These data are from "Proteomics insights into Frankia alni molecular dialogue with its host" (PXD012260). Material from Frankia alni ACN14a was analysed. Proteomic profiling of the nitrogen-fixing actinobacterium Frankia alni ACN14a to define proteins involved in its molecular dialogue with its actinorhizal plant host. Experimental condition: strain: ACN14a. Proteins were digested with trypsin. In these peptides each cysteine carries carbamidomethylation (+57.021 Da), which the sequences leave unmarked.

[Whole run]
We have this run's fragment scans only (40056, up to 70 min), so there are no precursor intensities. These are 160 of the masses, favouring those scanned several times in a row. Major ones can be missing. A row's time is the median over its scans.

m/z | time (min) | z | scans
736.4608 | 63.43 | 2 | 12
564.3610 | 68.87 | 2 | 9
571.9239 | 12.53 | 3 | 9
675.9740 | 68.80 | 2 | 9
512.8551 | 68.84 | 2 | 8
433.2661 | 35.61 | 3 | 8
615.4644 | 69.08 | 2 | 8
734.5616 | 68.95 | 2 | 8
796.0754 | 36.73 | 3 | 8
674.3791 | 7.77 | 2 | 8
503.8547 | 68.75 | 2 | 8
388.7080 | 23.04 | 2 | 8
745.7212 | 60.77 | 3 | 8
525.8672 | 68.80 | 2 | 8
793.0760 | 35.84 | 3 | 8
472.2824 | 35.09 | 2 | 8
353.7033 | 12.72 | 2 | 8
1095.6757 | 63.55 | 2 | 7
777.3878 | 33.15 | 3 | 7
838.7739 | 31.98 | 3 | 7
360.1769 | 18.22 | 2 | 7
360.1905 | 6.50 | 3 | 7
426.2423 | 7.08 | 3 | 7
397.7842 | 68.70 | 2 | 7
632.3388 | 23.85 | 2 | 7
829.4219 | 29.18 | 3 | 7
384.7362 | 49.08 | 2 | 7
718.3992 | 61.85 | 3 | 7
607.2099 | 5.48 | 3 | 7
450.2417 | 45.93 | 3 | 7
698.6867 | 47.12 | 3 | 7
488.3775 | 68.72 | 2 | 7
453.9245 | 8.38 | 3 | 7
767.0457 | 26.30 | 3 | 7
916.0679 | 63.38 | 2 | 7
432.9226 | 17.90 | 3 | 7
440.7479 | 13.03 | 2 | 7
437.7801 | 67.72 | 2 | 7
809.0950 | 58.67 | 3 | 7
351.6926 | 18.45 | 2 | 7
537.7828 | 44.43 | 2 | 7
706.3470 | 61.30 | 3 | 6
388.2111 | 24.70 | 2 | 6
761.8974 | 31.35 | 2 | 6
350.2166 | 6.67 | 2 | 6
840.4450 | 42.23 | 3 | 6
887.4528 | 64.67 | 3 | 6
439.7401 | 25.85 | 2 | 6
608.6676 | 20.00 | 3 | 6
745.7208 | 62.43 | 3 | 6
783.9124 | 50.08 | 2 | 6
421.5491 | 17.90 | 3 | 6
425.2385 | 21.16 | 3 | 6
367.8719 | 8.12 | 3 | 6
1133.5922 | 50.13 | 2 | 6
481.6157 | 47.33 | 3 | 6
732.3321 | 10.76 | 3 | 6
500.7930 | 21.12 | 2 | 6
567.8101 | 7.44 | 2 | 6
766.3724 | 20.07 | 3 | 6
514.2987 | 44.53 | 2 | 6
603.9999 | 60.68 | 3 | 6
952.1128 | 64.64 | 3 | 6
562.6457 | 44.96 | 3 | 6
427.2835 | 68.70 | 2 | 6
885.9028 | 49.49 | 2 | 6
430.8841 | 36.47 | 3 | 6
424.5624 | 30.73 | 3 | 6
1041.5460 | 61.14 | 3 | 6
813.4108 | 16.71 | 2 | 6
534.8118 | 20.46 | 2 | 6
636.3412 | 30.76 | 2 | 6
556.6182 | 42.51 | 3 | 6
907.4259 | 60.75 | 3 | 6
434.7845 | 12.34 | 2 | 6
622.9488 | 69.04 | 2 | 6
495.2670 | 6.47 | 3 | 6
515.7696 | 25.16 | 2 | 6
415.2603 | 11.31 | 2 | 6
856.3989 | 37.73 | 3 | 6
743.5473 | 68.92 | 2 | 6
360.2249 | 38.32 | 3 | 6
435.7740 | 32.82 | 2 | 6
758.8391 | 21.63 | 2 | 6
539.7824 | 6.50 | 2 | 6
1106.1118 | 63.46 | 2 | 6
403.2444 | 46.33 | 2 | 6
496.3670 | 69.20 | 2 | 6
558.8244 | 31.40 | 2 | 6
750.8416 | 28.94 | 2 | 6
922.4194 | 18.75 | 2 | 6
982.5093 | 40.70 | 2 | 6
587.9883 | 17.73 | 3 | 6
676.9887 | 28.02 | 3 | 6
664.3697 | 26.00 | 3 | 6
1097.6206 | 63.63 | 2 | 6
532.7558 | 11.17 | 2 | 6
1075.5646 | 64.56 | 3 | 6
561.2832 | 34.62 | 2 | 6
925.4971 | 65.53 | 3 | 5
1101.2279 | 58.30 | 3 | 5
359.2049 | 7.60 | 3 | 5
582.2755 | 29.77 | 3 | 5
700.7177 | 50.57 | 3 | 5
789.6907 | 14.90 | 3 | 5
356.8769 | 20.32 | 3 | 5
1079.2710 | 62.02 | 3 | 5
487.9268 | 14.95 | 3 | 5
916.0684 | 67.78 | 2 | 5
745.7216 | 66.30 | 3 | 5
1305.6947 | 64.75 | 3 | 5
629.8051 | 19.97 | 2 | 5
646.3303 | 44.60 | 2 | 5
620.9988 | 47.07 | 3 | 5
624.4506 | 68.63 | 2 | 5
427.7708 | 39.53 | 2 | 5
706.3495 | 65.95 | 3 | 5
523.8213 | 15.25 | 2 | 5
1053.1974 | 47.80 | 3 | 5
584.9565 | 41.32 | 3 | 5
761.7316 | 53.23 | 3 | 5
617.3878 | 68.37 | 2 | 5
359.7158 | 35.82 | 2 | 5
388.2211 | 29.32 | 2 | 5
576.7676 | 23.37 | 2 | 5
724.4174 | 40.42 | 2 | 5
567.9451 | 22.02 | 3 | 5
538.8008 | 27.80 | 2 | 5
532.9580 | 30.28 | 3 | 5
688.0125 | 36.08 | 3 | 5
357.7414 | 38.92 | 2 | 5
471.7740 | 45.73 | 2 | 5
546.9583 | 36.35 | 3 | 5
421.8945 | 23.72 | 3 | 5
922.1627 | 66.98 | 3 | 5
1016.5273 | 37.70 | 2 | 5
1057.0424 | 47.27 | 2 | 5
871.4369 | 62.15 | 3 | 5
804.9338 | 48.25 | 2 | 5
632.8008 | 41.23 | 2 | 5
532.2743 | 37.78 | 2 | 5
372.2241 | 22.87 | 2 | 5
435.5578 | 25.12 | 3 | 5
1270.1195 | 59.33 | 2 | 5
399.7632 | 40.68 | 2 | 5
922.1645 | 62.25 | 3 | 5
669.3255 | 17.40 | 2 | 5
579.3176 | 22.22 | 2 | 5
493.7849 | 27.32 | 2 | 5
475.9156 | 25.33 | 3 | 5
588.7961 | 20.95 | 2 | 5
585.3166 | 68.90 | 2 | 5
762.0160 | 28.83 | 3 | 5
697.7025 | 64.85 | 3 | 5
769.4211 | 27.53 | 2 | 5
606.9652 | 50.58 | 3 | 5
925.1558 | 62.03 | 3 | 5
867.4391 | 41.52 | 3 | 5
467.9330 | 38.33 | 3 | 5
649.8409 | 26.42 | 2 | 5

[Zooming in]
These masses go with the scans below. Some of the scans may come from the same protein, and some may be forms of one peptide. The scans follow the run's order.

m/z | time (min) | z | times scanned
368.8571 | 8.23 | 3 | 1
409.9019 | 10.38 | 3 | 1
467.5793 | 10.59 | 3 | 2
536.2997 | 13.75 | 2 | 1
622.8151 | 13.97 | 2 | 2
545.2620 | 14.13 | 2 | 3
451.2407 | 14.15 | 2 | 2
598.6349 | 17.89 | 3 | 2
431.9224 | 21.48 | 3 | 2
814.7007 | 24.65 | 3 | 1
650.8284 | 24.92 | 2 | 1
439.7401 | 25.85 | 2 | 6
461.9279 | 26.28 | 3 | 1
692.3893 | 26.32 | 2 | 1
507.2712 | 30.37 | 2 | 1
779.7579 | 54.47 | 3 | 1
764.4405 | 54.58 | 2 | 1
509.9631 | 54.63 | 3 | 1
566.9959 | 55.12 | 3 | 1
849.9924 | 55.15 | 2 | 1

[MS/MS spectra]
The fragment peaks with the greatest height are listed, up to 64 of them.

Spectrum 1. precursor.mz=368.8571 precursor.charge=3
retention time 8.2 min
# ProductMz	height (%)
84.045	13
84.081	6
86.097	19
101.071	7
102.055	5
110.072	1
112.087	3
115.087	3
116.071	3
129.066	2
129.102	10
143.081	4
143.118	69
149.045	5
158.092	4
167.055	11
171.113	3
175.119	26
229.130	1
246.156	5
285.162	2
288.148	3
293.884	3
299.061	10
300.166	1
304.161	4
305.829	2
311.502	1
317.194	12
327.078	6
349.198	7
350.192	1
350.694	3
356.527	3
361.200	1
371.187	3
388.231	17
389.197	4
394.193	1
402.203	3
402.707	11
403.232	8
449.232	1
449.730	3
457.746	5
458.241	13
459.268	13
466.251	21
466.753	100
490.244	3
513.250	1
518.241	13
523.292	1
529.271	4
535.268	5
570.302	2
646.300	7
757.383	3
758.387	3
Peak identities:
m/z 175.119: y1 +R
m/z 246.156: y2 +A
m/z 317.194: y3 +A
m/z 388.231: y4 +A
m/z 459.268: y5 +A
m/z 288.148: b2 +RM
m/z 389.197: b3 +T
m/z 518.241: b4 +E
m/z 646.300: b5 +Q
m/z 158.092: y1-NH3
m/z 229.130: y2-NH3
m/z 300.166: y3-NH3
m/z 570.302: y6-NH3
m/z 371.187: b3-H2O
m/z 361.200: a3
m/z 490.244: a4
m/z 84.045: imm E-H2O
m/z 101.071: imm Q
m/z 102.055: imm E
m/z 112.087: imm R-NH3
What it could be:
1. RMTEQAAAAR (prob. 99%)
From: Band 7 domain-containing protein (FRAAL0512, Q0RTB4)

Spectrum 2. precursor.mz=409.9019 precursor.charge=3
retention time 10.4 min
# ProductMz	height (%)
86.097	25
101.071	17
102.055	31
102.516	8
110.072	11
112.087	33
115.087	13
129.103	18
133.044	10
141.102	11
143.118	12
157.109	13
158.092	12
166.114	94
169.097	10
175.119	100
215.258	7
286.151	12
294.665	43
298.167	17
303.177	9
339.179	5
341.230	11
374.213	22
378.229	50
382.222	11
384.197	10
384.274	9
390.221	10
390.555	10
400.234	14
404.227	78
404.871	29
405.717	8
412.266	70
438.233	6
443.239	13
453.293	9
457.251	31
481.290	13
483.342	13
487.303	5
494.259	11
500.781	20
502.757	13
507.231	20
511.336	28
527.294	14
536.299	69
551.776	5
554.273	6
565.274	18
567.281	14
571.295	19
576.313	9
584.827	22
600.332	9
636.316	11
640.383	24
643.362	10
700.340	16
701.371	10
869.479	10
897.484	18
Peak identities:
m/z 175.119: y1 +R
m/z 166.114: y2^2 +R
m/z 294.665: y4^2 +QE
m/z 500.781: y8^2
m/z 536.299: y9^2 +A
m/z 341.230: b3 +RAL
m/z 412.266: b4 +A
m/z 511.336: b5 +V
m/z 640.383: b6 +E
m/z 897.484: b8 +QE
m/z 527.294: b9^2 +R
m/z 157.109: y1-H2O
m/z 158.092: y1-NH3
m/z 443.239: y3-NH3
m/z 571.295: y4-NH3
m/z 286.151: y4-NH3^2
m/z 700.340: y5-NH3
m/z 384.274: a4
m/z 483.342: a5
m/z 869.479: a8
m/z 404.227: parent-NH3^3
m/z 86.097: imm L/I
m/z 101.071: imm Q
m/z 102.055: imm E
m/z 112.087: imm R-NH3
What it could be:
1. RALAVEQERR (prob. 99%)
From: Band 7 domain-containing protein (FRAAL0512, Q0RTB4)

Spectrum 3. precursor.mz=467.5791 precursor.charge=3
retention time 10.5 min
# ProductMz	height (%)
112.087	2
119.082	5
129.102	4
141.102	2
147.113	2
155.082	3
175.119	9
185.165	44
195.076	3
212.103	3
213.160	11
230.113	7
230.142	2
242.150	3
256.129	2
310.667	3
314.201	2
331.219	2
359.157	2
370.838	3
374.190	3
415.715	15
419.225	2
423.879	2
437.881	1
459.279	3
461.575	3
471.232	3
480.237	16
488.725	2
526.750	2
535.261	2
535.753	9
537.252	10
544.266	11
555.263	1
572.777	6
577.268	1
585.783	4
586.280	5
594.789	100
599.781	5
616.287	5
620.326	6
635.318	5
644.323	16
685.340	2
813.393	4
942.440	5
Peak identities:
m/z 175.119: y1 +R
m/z 331.219: y2 +R
m/z 459.279: y3 +Q
m/z 230.142: y3^2
m/z 415.715: y7^2
m/z 480.237: y8^2 +E
m/z 544.266: y9^2 +Q
m/z 594.789: y10^2 +T
m/z 644.323: y11^2 +V
m/z 213.160: b2 +LV
m/z 685.340: y5-NH3
m/z 813.393: y7-NH3
m/z 471.232: y8-H2O^2
m/z 535.261: y9-H2O^2
m/z 535.753: y9-NH3^2
m/z 585.783: y10-H2O^2
m/z 586.280: y10-NH3^2
m/z 635.318: y11-H2O^2
m/z 185.165: a2
m/z 461.575: parent-H2O^3
m/z 212.103: internal TQ-H2O
m/z 230.113: internal TQ
m/z 359.157: internal TQE
m/z 112.087: imm R-NH3
What it could be:
1. LVTQEGANEQRR (prob. 99%)
From: Band 7 domain-containing protein (FRAAL0512, Q0RTB4)

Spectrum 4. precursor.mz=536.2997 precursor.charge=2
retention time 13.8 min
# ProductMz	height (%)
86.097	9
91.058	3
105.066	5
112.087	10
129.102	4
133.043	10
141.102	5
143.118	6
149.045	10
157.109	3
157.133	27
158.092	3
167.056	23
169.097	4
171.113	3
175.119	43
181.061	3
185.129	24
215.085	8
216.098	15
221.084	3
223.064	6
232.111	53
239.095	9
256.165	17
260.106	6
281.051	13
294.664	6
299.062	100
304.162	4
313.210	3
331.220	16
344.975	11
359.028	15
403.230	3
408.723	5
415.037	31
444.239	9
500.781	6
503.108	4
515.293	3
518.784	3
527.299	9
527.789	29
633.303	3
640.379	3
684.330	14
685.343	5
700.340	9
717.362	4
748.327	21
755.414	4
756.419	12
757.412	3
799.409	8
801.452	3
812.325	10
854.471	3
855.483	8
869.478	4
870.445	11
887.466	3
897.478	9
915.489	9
Against scan 2, the neutral mass is about 156.10 Da lighter. Recurring here: that scan's y1, y4^2 and y8^2. Shifted by that mass: scan 2's b3 to 185.129 (b2 here), b4 to 256.165 (b3 here).
Peak identities:
m/z 175.119: y1 +R
m/z 331.220: y2 +R
m/z 294.664: y4^2 +QE
m/z 717.362: y5 +E
m/z 408.723: y6^2 +V
m/z 887.466: y7 +A
m/z 444.239: y7^2
m/z 500.781: y8^2 +L
m/z 185.129: b2 +AL
m/z 256.165: b3 +A
m/z 897.478: b8
m/z 157.109: y1-H2O
m/z 158.092: y1-NH3
m/z 313.210: y2-H2O
m/z 700.340: y5-NH3
m/z 799.409: y6-NH3
m/z 870.445: y7-NH3
m/z 157.133: a2
m/z 869.478: a8
m/z 527.299: parent-H2O^2
m/z 527.789: parent-NH3^2
m/z 86.097: imm L/I
m/z 112.087: imm R-NH3
What it could be:
1. ALAVEQERR (prob. 99%)
From: Band 7 domain-containing protein (FRAAL0512, Q0RTB4)

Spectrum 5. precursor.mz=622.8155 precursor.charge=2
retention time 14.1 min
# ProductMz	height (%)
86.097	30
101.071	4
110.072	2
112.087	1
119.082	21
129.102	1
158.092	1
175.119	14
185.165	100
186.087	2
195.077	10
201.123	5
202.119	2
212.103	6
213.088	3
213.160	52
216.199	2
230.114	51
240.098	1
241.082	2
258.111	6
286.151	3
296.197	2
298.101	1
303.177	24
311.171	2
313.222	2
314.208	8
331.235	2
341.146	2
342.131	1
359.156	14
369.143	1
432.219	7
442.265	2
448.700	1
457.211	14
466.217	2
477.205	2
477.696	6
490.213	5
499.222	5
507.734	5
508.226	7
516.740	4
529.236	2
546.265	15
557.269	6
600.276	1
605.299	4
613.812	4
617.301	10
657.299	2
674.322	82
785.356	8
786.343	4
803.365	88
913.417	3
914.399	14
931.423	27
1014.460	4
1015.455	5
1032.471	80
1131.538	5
Compared with scan 3, the neutral mass is about 156.10 Da lighter. Recurring here: scan 3's b2 and y1. Moved by the same mass, divided by the ion's charge: scan 3's y3 to 303.177 (y2 here), y9^2 to 466.217 (y8^2 here), y10^2 to 516.740 (y9^2 here).
Peak identities:
m/z 175.119: y1 +R
m/z 303.177: y2 +Q
m/z 432.219: y3 +E
m/z 546.265: y4 +N
m/z 617.301: y5 +A
m/z 674.322: y6 +G
m/z 803.365: y7 +E
m/z 931.423: y8 +Q
m/z 466.217: y8^2
m/z 1032.471: y9 +T
m/z 516.740: y9^2
m/z 1131.538: y10 +V
m/z 213.160: b2 +LV
m/z 314.208: b3 +T
m/z 442.265: b4 +Q
m/z 158.092: y1-NH3
m/z 286.151: y2-NH3
m/z 529.236: y4-NH3
m/z 600.276: y5-NH3
m/z 657.299: y6-NH3
m/z 785.356: y7-H2O
m/z 786.343: y7-NH3
m/z 913.417: y8-H2O
m/z 914.399: y8-NH3
m/z 457.211: y8-H2O^2
m/z 1014.460: y9-H2O
m/z 507.734: y9-H2O^2
m/z 508.226: y9-NH3^2
m/z 557.269: y10-H2O^2
m/z 296.197: b3-H2O
m/z 185.165: a2
m/z 613.812: parent-H2O^2
m/z 186.087: internal AN
m/z 201.123: internal VT
m/z 202.119: internal TQ-CO
m/z 212.103: internal TQ-H2O
m/z 230.114: internal TQ
m/z 240.098: internal QE-H2O
m/z 258.111: internal QE
m/z 341.146: internal TQE-H2O
m/z 359.156: internal TQE
m/z 86.097: imm L/I
m/z 101.071: imm Q
m/z 112.087: imm R-NH3
What it could be:
1. LVTQEGANEQR (prob. 99%)
From: Band 7 domain-containing protein (FRAAL0512, Q0RTB4)

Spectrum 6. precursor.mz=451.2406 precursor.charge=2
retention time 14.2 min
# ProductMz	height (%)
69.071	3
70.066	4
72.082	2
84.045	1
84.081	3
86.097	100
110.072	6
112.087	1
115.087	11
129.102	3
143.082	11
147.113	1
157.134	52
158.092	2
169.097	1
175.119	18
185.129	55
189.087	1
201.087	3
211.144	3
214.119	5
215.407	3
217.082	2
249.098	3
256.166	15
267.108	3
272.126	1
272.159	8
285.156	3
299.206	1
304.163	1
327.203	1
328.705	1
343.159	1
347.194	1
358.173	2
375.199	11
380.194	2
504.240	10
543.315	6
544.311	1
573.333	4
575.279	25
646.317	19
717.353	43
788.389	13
Peak identities:
m/z 175.119: y1 +R
m/z 304.163: y2 +E
m/z 375.199: y3 +A
m/z 504.240: y4 +E
m/z 575.279: y5 +A
m/z 646.317: y6 +A
m/z 717.353: y7 +A
m/z 788.389: y8 +A
m/z 185.129: b2 +IA
m/z 256.166: b3 +A
m/z 327.203: b4 +A
m/z 158.092: y1-NH3
m/z 358.173: y3-NH3
m/z 157.134: a2
m/z 299.206: a4
m/z 115.087: internal AA-CO
m/z 143.082: internal AA
m/z 201.087: internal AE
m/z 214.119: internal AAA
m/z 272.126: internal AAE
m/z 285.156: internal AAAA
m/z 343.159: internal AAAE
m/z 84.045: imm E-H2O
m/z 86.097: imm L/I
m/z 112.087: imm R-NH3
What it could be:
1. IAAAAEAER (prob. 99%)
From: Band 7 domain-containing protein (FRAAL0512, Q0RTB4)

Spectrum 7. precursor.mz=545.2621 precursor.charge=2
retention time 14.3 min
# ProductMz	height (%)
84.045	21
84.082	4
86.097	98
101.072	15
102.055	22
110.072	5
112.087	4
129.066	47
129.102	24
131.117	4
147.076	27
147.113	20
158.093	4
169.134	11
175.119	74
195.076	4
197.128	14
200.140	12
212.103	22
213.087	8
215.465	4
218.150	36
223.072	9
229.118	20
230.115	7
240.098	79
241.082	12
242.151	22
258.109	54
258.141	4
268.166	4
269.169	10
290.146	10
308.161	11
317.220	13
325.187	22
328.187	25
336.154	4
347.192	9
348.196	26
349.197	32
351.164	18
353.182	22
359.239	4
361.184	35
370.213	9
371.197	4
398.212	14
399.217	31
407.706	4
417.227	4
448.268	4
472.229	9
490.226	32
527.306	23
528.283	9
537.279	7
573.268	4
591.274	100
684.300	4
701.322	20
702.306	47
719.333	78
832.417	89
Peak identities:
m/z 175.119: y1 +R
m/z 290.146: y2 +D
m/z 361.184: y3 +A
m/z 490.226: y4 +E
m/z 591.274: y5 +T
m/z 719.333: y6 +Q
m/z 832.417: y7 +I
m/z 258.109: b2 +EQ
m/z 371.197: b3 +I
m/z 158.093: y1-NH3
m/z 573.268: y5-H2O
m/z 701.322: y6-H2O
m/z 702.306: y6-NH3
m/z 351.164: y6-H2O^2
m/z 407.706: y7-H2O^2
m/z 472.229: y8-NH3^2
m/z 240.098: b2-H2O
m/z 241.082: b2-NH3
m/z 353.182: b3-H2O
m/z 102.055: a1
m/z 230.115: a2
m/z 242.151: internal QI
m/z 84.045: imm E-H2O
m/z 86.097: imm L/I
m/z 101.072: imm Q
m/z 112.087: imm R-NH3
What it could be:
1. EQIQTEADR (prob. 99%)
From: Band 7 domain-containing protein (FRAAL0512, Q0RTB4)

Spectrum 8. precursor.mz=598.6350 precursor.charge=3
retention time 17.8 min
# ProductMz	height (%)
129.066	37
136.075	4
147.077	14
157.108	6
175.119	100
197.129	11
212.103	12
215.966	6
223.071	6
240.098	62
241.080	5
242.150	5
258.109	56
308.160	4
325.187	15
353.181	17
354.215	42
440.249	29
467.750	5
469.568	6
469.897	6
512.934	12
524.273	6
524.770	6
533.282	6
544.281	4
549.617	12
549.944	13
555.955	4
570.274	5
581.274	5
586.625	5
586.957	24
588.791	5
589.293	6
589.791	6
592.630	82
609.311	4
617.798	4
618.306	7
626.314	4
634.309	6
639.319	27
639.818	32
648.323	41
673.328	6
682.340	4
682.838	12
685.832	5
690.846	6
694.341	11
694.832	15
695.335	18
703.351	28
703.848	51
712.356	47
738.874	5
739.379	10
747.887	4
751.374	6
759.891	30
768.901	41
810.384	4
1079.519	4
Peak identities:
m/z 175.119: y1 +R
m/z 440.249: y7^2
m/z 533.282: y9^2 +AD
m/z 648.323: y11^2 +TE
m/z 712.356: y12^2 +Q
m/z 768.901: y13^2 +I
m/z 512.934: y13^3
m/z 258.109: b2 +EQ
m/z 157.108: y1-H2O
m/z 524.273: y9-H2O^2
m/z 524.770: y9-NH3^2
m/z 589.293: y10-NH3^2
m/z 639.319: y11-H2O^2
m/z 639.818: y11-NH3^2
m/z 703.351: y12-H2O^2
m/z 703.848: y12-NH3^2
m/z 759.891: y13-H2O^2
m/z 240.098: b2-H2O
m/z 241.080: b2-NH3
m/z 353.181: b3-H2O
m/z 694.832: b12-H2O^2
m/z 592.630: parent-H2O^3
m/z 242.150: internal QI
m/z 136.075: imm Y
m/z 589.791: y10-NH3^2 isotope
m/z 695.335: b12-H2O^2 isotope
What it could be:
1. EQIQTEADRATYGRR (prob. 90%)
From: Band 7 domain-containing protein (FRAAL0512, Q0RTB4)

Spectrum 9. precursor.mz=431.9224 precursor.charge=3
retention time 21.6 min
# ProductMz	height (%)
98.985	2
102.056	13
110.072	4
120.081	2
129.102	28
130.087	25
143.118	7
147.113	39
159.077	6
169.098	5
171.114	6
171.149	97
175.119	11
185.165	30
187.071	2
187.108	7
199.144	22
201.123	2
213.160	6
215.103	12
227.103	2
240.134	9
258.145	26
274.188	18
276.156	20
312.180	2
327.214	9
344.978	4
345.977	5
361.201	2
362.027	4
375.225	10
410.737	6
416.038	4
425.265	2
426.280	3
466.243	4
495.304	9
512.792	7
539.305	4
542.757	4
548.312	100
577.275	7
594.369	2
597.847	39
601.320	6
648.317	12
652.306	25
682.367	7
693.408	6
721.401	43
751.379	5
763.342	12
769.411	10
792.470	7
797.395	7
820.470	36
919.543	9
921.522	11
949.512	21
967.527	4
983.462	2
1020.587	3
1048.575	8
Peak identities:
m/z 147.113: y1 +K
m/z 276.156: y2 +E
m/z 375.225: y3 +V
m/z 601.320: y5 +PE
m/z 769.411: y7 +PA
m/z 512.792: y9^2 +VR
m/z 548.312: y10^2 +A
m/z 597.847: y11^2 +V
m/z 199.144: b2 +VV
m/z 919.543: b9
m/z 129.102: y1-H2O
m/z 130.087: y1-NH3
m/z 258.145: y2-H2O
m/z 539.305: y10-H2O^2
m/z 171.149: a2
m/z 143.118: internal VA-CO
m/z 169.098: internal PA
m/z 171.114: internal VA
m/z 227.103: internal PE
m/z 327.214: internal AVR
m/z 426.280: internal VAVR
m/z 102.056: imm E
What it could be:
1. VVAVRPAPEVEK (prob. 99%)
From: Band 7 domain-containing protein (FRAAL0512, Q0RTB4)
Likely co-fragmented peptide: LVTGEDGAELHR (3+, m/z 432.89): y1 175.119, b2 213.160, y2 312.180, y3 425.265, y6 682.367, y7 797.395, y9 983.462

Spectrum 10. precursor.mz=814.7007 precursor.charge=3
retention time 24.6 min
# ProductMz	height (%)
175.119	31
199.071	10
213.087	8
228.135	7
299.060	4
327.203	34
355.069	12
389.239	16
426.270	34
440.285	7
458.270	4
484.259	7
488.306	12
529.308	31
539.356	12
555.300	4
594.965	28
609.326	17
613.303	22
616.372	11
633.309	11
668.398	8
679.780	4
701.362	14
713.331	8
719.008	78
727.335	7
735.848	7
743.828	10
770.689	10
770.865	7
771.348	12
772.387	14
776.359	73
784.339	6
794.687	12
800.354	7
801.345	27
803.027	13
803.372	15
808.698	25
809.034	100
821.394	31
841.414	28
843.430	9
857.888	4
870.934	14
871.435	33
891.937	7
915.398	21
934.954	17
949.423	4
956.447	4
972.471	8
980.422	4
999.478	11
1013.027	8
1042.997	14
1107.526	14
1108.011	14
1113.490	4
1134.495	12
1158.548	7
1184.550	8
Peak identities: no assignments
What it could be: unassigned

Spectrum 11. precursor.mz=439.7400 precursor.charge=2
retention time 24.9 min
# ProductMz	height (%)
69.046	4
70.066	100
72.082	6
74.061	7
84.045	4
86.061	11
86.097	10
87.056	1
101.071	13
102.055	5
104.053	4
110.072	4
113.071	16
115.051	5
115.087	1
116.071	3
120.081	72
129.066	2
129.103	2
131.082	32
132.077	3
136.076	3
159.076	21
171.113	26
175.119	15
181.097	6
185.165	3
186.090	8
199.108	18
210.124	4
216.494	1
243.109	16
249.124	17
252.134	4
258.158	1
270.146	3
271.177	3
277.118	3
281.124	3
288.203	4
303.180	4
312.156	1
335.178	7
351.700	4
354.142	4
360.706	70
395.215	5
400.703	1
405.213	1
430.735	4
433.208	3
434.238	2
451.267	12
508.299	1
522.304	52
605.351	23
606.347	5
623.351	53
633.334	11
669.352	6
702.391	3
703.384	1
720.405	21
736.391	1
Peak identities:
m/z 175.119: y1 +R
m/z 288.203: y2 +I
m/z 451.267: y3 +Y
m/z 522.304: y4 +A
m/z 623.351: y5 +T
m/z 720.405: y6 +P
m/z 360.706: y6^2
m/z 159.076: b2 +GT
m/z 271.177: y2-NH3
m/z 434.238: y3-NH3
m/z 702.391: y6-H2O
m/z 351.700: y6-H2O^2
m/z 131.082: a2
m/z 430.735: parent-H2O^2
m/z 171.113: internal TP-CO
m/z 181.097: internal TP-H2O
m/z 199.108: internal TP
m/z 252.134: internal PTA-H2O
m/z 270.146: internal PTA
m/z 433.208: internal PTAY
m/z 70.066: imm P
m/z 74.061: imm T
m/z 86.097: imm L/I
m/z 136.076: imm Y
What it could be:
1. GTPTAYIR (prob. 99%)
From: Band 7 domain-containing protein (FRAAL0512, Q0RTB4)

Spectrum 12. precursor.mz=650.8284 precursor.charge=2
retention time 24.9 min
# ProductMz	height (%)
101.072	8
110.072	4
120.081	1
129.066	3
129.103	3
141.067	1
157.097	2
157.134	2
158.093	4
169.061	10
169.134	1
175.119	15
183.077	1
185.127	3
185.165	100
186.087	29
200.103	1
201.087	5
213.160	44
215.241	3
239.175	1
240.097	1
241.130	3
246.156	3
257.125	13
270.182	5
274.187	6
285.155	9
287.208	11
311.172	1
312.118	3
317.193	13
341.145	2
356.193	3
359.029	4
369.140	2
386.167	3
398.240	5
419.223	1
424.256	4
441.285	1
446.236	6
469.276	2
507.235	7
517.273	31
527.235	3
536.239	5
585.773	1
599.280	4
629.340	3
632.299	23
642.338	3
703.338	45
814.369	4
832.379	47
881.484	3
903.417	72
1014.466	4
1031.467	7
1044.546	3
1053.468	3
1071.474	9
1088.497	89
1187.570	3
Peak identities:
m/z 175.119: y1 +R
m/z 246.156: y2 +A
m/z 317.193: y3 +A
m/z 446.236: y4 +E
m/z 517.273: y5 +A
m/z 632.299: y6 +D
m/z 703.338: y7 +A
m/z 832.379: y8 +E
m/z 903.417: y9 +A
m/z 1031.467: y10 +Q
m/z 1088.497: y11 +G
m/z 1187.570: y12 +V
m/z 213.160: b2 +LV
m/z 270.182: b3 +G
m/z 398.240: b4 +Q
m/z 469.276: b5 +A
m/z 158.093: y1-NH3
m/z 814.369: y8-H2O
m/z 507.235: y10-H2O^2
m/z 1071.474: y11-NH3
m/z 536.239: y11-NH3^2
m/z 585.773: y12-NH3^2
m/z 185.165: a2
m/z 441.285: a5
m/z 129.103: internal VG-CO
m/z 157.097: internal VG
m/z 183.077: internal AE-H2O
m/z 186.087: internal GQ
m/z 200.103: internal QA
m/z 201.087: internal AE
m/z 257.125: internal GQA
m/z 285.155: internal VGQ
m/z 356.193: internal VGQA
m/z 386.167: internal GQAE
m/z 101.072: imm Q
What it could be:
1. LVGQAEADAEAAR (prob. 99%)
From: Band 7 domain-containing protein (FRAAL0512, Q0RTB4)

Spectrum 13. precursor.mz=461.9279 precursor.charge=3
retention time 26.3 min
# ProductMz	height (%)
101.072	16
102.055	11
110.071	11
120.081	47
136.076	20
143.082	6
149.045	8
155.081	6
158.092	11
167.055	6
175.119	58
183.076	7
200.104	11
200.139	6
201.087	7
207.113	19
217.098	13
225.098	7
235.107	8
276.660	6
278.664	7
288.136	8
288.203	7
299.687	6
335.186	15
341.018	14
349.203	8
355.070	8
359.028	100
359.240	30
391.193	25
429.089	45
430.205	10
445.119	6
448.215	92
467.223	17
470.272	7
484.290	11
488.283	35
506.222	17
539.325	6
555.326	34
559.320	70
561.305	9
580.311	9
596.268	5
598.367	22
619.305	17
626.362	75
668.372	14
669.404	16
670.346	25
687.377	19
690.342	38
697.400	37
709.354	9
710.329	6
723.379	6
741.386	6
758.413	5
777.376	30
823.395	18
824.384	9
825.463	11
Peak identities:
m/z 175.119: y1 +R
m/z 288.203: y2 +L
m/z 359.240: y3 +A
m/z 488.283: y4 +E
m/z 559.320: y5 +A
m/z 687.377: y6 +Q
m/z 758.413: y7 +A
m/z 484.290: b4
m/z 555.326: b5 +A
m/z 626.362: b6 +A
m/z 697.400: b7 +A
m/z 349.203: b7^2
m/z 825.463: b8 +Q
m/z 158.092: y1-NH3
m/z 470.272: y4-H2O
m/z 670.346: y6-NH3
m/z 335.186: y6-H2O^2
m/z 741.386: y7-NH3
m/z 120.081: b2-NH3^2
m/z 598.367: a6
m/z 669.404: a7
m/z 143.082: internal AA
m/z 183.076: internal EA-H2O
m/z 200.104: internal AQ
m/z 201.087: internal EA
m/z 101.072: imm Q
m/z 102.055: imm E
What it could be:
1. VRVEAAAQAEALR (prob. 99%)
From: Band 7 domain-containing protein (FRAAL0512, Q0RTB4)
Likely co-fragmented peptide: LSHELENIGTDR (3+, m/z 461.90): y3 391.193, y4 448.215, b4 467.223, b5 580.311, b6 709.354, b7 823.395

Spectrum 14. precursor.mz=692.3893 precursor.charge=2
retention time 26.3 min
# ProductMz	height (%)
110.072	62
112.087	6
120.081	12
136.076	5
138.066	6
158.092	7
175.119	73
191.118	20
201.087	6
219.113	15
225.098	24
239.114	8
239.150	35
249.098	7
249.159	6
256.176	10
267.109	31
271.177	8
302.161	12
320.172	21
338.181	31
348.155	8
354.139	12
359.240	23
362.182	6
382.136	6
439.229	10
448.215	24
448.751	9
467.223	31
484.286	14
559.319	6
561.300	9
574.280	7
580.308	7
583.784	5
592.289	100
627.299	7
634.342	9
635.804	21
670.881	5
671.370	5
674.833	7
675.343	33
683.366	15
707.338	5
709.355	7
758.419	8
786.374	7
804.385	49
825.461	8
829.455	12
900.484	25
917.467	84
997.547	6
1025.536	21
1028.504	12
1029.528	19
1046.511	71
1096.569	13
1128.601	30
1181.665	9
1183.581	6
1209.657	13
Same neutral mass as scan 13, at another charge and at about the same time. Shared peaks include that scan's b4, b8, y1, y3, y5 and y7.
Peak identities:
m/z 175.119: y1 +R
m/z 359.240: y3 +AL
m/z 559.319: y5 +AE
m/z 758.419: y7 +AQ
m/z 829.455: y8 +A
m/z 900.484: y9 +A
m/z 1029.528: y10 +E
m/z 1128.601: y11 +V
m/z 256.176: b2 +VR
m/z 484.286: b4 +VE
m/z 825.461: b8
m/z 448.751: b9^2 +A
m/z 1025.536: b10 +E
m/z 1096.569: b11 +A
m/z 1209.657: b12 +L
m/z 158.092: y1-NH3
m/z 271.177: y2-NH3
m/z 634.342: y12-NH3^2
m/z 239.150: b2-NH3
m/z 997.547: a10
m/z 1181.665: a12
m/z 112.087: imm R-NH3
What it could be:
1. VRVEAAAQAEALR (prob. 99%)
From: Band 7 domain-containing protein (FRAAL0512, Q0RTB4)
Likely co-fragmented peptide: LSHELENIGTDR (2+, m/z 692.35): b3 338.181, y4 448.215, b4 467.223, y5 561.300, b5 580.308, y6 675.343, b6 709.355, y7 804.385, y8 917.467, y9 1046.511

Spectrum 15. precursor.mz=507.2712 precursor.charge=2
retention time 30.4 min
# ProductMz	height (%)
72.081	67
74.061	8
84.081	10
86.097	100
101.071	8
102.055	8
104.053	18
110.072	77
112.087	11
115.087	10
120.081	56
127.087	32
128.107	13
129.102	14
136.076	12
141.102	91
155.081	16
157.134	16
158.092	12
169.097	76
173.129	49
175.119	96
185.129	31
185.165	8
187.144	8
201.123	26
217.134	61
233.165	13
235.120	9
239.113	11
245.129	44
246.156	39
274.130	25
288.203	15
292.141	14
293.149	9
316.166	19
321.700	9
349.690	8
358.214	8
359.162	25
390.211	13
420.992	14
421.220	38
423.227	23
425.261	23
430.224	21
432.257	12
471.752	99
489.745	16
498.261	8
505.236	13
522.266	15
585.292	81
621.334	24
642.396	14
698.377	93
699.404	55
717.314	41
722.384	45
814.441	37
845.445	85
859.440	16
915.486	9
Peak identities:
m/z 175.119: y1 +R
m/z 288.203: y2 +L
m/z 425.261: y3 +H
m/z 585.292: y4 +C
m/z 293.149: y4^2
m/z 698.377: y5 +L
m/z 349.690: y5^2
m/z 845.445: y6 +F
m/z 423.227: y6^2
m/z 471.752: y7^2 +P
m/z 169.097: b2 +AP
m/z 316.166: b3 +F
m/z 158.092: y1-NH3
m/z 141.102: a2
m/z 498.261: parent-H2O^2
m/z 217.134: internal PF-CO
m/z 245.129: internal PF
m/z 358.214: internal PFL
m/z 86.097: imm L/I
m/z 110.072: imm H
m/z 112.087: imm R-NH3
m/z 120.081: imm F
What it could be:
1. APFLCHLR (prob. 99%)
From: Band 7 domain-containing protein (FRAAL0512, Q0RTB4)
Likely co-fragmented peptide: VTDGPLASVR (2+, m/z 507.78): b2 201.123, y4 432.257, y6 642.396, y8 814.441, y9 915.486

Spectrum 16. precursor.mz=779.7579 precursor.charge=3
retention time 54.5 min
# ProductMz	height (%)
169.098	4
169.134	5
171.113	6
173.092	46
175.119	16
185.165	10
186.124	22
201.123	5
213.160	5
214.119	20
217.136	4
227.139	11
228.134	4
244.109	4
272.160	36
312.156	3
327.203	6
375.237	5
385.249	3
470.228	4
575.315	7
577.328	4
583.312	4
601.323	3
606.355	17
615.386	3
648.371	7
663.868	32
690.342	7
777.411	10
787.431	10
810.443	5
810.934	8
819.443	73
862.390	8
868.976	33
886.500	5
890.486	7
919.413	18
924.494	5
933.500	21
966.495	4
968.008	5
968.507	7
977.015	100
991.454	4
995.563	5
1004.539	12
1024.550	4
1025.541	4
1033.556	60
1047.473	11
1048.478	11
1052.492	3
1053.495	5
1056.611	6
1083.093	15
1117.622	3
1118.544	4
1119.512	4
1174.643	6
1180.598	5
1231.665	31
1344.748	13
Peak identities:
m/z 175.119: y1 +R
m/z 606.355: y10^2
m/z 663.868: y11^2 +D
m/z 819.443: y14^2 +PVD
m/z 868.976: y15^2 +V
m/z 933.500: y16^2 +E
m/z 977.015: y17^2 +S
m/z 1033.556: y18^2 +I
m/z 1083.093: y19^2 +V
m/z 173.092: b2 +TA
m/z 272.160: b3 +V
m/z 385.249: b4 +I
m/z 601.323: b6 +SE
m/z 810.443: y14-H2O^2
m/z 810.934: y14-NH3^2
m/z 924.494: y16-H2O^2
m/z 968.008: y17-H2O^2
m/z 968.507: y17-NH3^2
m/z 1024.550: y18-H2O^2
m/z 583.312: b6-H2O
m/z 171.113: internal AV
m/z 185.165: internal VI-CO
m/z 201.123: internal IS
m/z 213.160: internal VI
m/z 312.156: internal PVD
What it could be:
1. TAVISEVPVDDRELAVLFHAR (prob. 90%)
From: Band 7 domain-containing protein (FRAAL0512, Q0RTB4)
Likely co-fragmented peptide: NVIGGLNLEATLTSR (2+, m/z 779.44): b2 214.119, b3 327.203, y5 577.328, y6 648.371, y7 777.411, y9 1004.539, y10 1117.622, y11 1174.643, y12 1231.665, y13 1344.748

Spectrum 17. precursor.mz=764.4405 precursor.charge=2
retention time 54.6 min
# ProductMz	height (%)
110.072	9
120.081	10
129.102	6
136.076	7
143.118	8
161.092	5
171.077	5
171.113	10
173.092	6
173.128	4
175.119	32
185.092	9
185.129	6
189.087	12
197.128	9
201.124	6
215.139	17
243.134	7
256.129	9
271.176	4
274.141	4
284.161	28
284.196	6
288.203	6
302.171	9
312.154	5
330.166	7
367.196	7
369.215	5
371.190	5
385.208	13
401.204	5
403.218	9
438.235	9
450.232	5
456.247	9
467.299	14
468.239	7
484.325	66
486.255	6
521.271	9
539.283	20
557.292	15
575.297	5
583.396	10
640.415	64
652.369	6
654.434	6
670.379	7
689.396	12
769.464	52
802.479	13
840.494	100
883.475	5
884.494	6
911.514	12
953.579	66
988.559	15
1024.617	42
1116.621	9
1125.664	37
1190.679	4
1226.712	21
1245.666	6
Peak identities:
m/z 175.119: y1 +R
m/z 288.203: y2 +I
m/z 484.325: y4 +PV
m/z 583.396: y5 +V
m/z 640.415: y6 +G
m/z 769.464: y7 +E
m/z 840.494: y8 +A
m/z 953.579: y9 +L
m/z 1024.617: y10 +A
m/z 1125.664: y11 +T
m/z 1226.712: y12 +T
m/z 189.087: b2 +TS
m/z 302.171: b3 +L
m/z 403.218: b4 +T
m/z 271.176: y2-NH3
m/z 467.299: y4-NH3
m/z 171.077: b2-H2O
m/z 284.161: b3-H2O
m/z 385.208: b4-H2O
m/z 486.255: b5-H2O
m/z 557.292: b6-H2O
m/z 670.379: b7-H2O
m/z 161.092: a2
m/z 173.092: internal TA
m/z 173.128: internal SL-CO
m/z 185.129: internal AL
m/z 197.128: internal VP
m/z 201.124: internal SL
m/z 215.139: internal LT
m/z 256.129: internal TTA-H2O
m/z 274.141: internal TTA
m/z 371.190: internal LAEG
What it could be:
1. TSLTTALAEGVPVIR (prob. 99%)
From: Band 7 domain-containing protein (FRAAL0512, Q0RTB4)

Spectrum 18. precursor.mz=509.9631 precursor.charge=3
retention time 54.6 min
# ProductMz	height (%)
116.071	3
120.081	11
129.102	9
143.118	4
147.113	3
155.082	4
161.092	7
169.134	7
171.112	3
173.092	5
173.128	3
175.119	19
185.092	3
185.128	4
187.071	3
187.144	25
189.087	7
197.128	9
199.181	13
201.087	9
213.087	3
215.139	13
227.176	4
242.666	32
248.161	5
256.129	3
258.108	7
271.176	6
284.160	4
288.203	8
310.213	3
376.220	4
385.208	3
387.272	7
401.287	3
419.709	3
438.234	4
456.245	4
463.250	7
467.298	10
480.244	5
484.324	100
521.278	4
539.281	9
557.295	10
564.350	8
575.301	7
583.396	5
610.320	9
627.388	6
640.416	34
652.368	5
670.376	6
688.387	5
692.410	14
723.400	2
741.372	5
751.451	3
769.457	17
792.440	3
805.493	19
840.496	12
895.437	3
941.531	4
The same neutral mass as scan 17, at another charge and at about the same time. Recurring here: scan 17's b2, y1, y2, y4, y5, y6, y7 and y8.
Peak identities:
m/z 175.119: y1 +R
m/z 288.203: y2 +I
m/z 387.272: y3 +V
m/z 484.324: y4 +P
m/z 242.666: y4^2
m/z 583.396: y5 +V
m/z 640.416: y6 +G
m/z 769.457: y7 +E
m/z 840.496: y8 +A
m/z 189.087: b2 +TS
m/z 575.301: b6
m/z 688.387: b7 +L
m/z 271.176: y2-NH3
m/z 467.298: y4-NH3
m/z 751.451: y7-H2O
m/z 284.160: b3-H2O
m/z 385.208: b4-H2O
m/z 557.295: b6-H2O
m/z 670.376: b7-H2O
m/z 161.092: a2
m/z 155.082: internal TA-H2O
m/z 169.134: internal VP-CO
m/z 173.092: internal TA
m/z 185.128: internal AL
m/z 187.071: internal EG
m/z 197.128: internal VP
m/z 201.087: internal AE
m/z 258.108: internal AEG
m/z 310.213: internal PVI
What it could be:
1. TSLTTALAEGVPVIR (prob. 99%)
From: Band 7 domain-containing protein (FRAAL0512, Q0RTB4)
Likely co-fragmented peptide: TLIQYLIR (2+, m/z 510.32): b2 215.139, y3 401.287, y4 564.350, y5 692.410, y6 805.493

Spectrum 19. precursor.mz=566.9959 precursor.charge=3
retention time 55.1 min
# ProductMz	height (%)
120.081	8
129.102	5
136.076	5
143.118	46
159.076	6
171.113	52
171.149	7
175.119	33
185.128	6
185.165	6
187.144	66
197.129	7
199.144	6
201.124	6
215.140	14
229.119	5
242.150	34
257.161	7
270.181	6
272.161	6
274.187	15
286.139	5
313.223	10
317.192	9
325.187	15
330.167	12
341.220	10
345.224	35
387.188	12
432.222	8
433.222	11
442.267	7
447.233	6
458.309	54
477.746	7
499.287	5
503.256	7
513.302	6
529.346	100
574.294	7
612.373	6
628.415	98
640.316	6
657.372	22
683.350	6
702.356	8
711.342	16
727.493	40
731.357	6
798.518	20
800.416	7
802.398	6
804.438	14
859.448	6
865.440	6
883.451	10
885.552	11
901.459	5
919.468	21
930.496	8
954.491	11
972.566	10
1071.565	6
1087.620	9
Peak identities:
m/z 175.119: y1 +R
m/z 274.187: y2 +V
m/z 345.224: y3 +A
m/z 458.309: y4 +L
m/z 529.346: y5 +A
m/z 628.415: y6 +V
m/z 798.518: y8 +AV
m/z 885.552: y9 +S
m/z 1087.620: y11 +DS
m/z 171.113: b2 +VA
m/z 242.150: b3 +A
m/z 341.220: b4 +V
m/z 442.267: b5 +T
m/z 499.287: b6 +G
m/z 612.373: b7 +L
m/z 901.459: b10 +DSS
m/z 1071.565: b12 +AV
m/z 257.161: y2-NH3
m/z 883.451: b10-H2O
m/z 954.491: b11-H2O
m/z 143.118: a2
m/z 313.223: a4
m/z 159.076: internal TG
m/z 171.149: internal VV-CO
m/z 185.128: internal AL
m/z 199.144: internal VV
m/z 201.124: internal VT
m/z 229.119: internal LD
m/z 270.181: internal AVV
m/z 272.161: internal AVT
m/z 286.139: internal GLD
m/z 387.188: internal TGLD
What it could be:
1. VAAVTGLDSSAVVALAVR (prob. 99%)
From: Band 7 domain-containing protein (FRAAL0512, Q0RTB4)

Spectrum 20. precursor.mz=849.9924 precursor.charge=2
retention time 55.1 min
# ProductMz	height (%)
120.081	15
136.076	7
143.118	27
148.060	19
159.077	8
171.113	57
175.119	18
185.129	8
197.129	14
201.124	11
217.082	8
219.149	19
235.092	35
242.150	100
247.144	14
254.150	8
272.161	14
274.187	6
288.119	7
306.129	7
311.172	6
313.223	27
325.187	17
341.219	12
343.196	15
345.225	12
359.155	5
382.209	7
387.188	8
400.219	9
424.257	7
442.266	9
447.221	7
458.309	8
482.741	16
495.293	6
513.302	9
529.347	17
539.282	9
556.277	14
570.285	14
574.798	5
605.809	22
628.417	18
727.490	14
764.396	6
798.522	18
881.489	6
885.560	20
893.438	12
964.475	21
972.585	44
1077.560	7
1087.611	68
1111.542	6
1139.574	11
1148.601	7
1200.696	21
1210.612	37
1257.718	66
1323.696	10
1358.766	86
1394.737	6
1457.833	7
Same neutral mass as scan 19, in a different charge state and at about the same time. Shared peaks include scan 19's y2, y3, y4, y5, y6, y8, y9 and y11.
Peak identities:
m/z 175.119: y1 +R
m/z 274.187: y2 +V
m/z 345.225: y3 +A
m/z 458.309: y4 +L
m/z 529.347: y5 +A
m/z 628.417: y6 +V
m/z 727.490: y7 +V
m/z 798.522: y8 +A
m/z 885.560: y9 +S
m/z 972.585: y10 +S
m/z 1087.611: y11 +D
m/z 1200.696: y12 +L
m/z 1257.718: y13 +G
m/z 1358.766: y14 +T
m/z 1457.833: y15 +V
m/z 171.113: b2 +VA
m/z 242.150: b3 +A
m/z 341.219: b4 +V
m/z 442.266: b5 +T
m/z 424.257: b5-H2O
m/z 143.118: a2
m/z 313.223: a4
m/z 159.077: internal TG
m/z 185.129: internal AL
m/z 201.124: internal VT
m/z 254.150: internal AVT-H2O
m/z 272.161: internal AVT
m/z 343.196: internal AAVT
m/z 387.188: internal TGLD
What it could be:
1. VAAVTGLDSSAVVALAVR (prob. 99%)
From: Band 7 domain-containing protein (FRAAL0512, Q0RTB4)
Likely co-fragmented peptide: VFPIHSSIEEALAASE (2+, m/z 850.43): y1 148.060, y2 235.092, b2 247.144, y3 306.129, b8 881.489, b10 1139.574, b11 1210.612, b12 1323.696, b13 1394.737

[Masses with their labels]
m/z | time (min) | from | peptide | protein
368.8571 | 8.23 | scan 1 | RMTEQAAAAR | Band 7 domain-containing protein (Q0RTB4)
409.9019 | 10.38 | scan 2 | RALAVEQERR | Band 7 domain-containing protein (Q0RTB4)
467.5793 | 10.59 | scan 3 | LVTQEGANEQRR | Band 7 domain-containing protein (Q0RTB4)
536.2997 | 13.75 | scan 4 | ALAVEQERR | Band 7 domain-containing protein (Q0RTB4)
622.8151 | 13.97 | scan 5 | LVTQEGANEQR | Band 7 domain-containing protein (Q0RTB4)
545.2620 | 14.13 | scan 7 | EQIQTEADR | Band 7 domain-containing protein (Q0RTB4)
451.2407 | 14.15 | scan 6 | IAAAAEAER | Band 7 domain-containing protein (Q0RTB4)
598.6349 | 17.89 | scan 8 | EQIQTEADRATYGRR | Band 7 domain-containing protein (Q0RTB4)
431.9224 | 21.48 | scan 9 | VVAVRPAPEVEK | Band 7 domain-containing protein (Q0RTB4)
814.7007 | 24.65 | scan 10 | unknown | -
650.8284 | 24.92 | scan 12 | LVGQAEADAEAAR | Band 7 domain-containing protein (Q0RTB4)
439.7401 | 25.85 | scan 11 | GTPTAYIR | Band 7 domain-containing protein (Q0RTB4)
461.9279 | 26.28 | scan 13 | VRVEAAAQAEALR | Band 7 domain-containing protein (Q0RTB4)
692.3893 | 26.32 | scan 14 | VRVEAAAQAEALR | Band 7 domain-containing protein (Q0RTB4)
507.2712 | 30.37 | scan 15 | APFLCHLR | Band 7 domain-containing protein (Q0RTB4)
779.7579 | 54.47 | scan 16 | TAVISEVPVDDRELAVLFHAR | Band 7 domain-containing protein (Q0RTB4)
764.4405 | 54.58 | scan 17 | TSLTTALAEGVPVIR | Band 7 domain-containing protein (Q0RTB4)
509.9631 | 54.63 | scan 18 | TSLTTALAEGVPVIR | Band 7 domain-containing protein (Q0RTB4)
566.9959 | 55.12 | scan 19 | VAAVTGLDSSAVVALAVR | Band 7 domain-containing protein (Q0RTB4)
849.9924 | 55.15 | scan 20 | VAAVTGLDSSAVVALAVR | Band 7 domain-containing protein (Q0RTB4)

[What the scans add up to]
- Scans 1, 2, 3, 4, 5, 6, 7, 8, 9, 11, 12, 13, 14, 15, 16, 17, 18, 19 and 20: 16 peptides of Band 7 domain-containing protein (FRAAL0512, Q0RTB4). These scans cover residues 7-22, 44-64, 129-143, 168-179, 187-210, 229-258 and 270-313 of its 346 residues.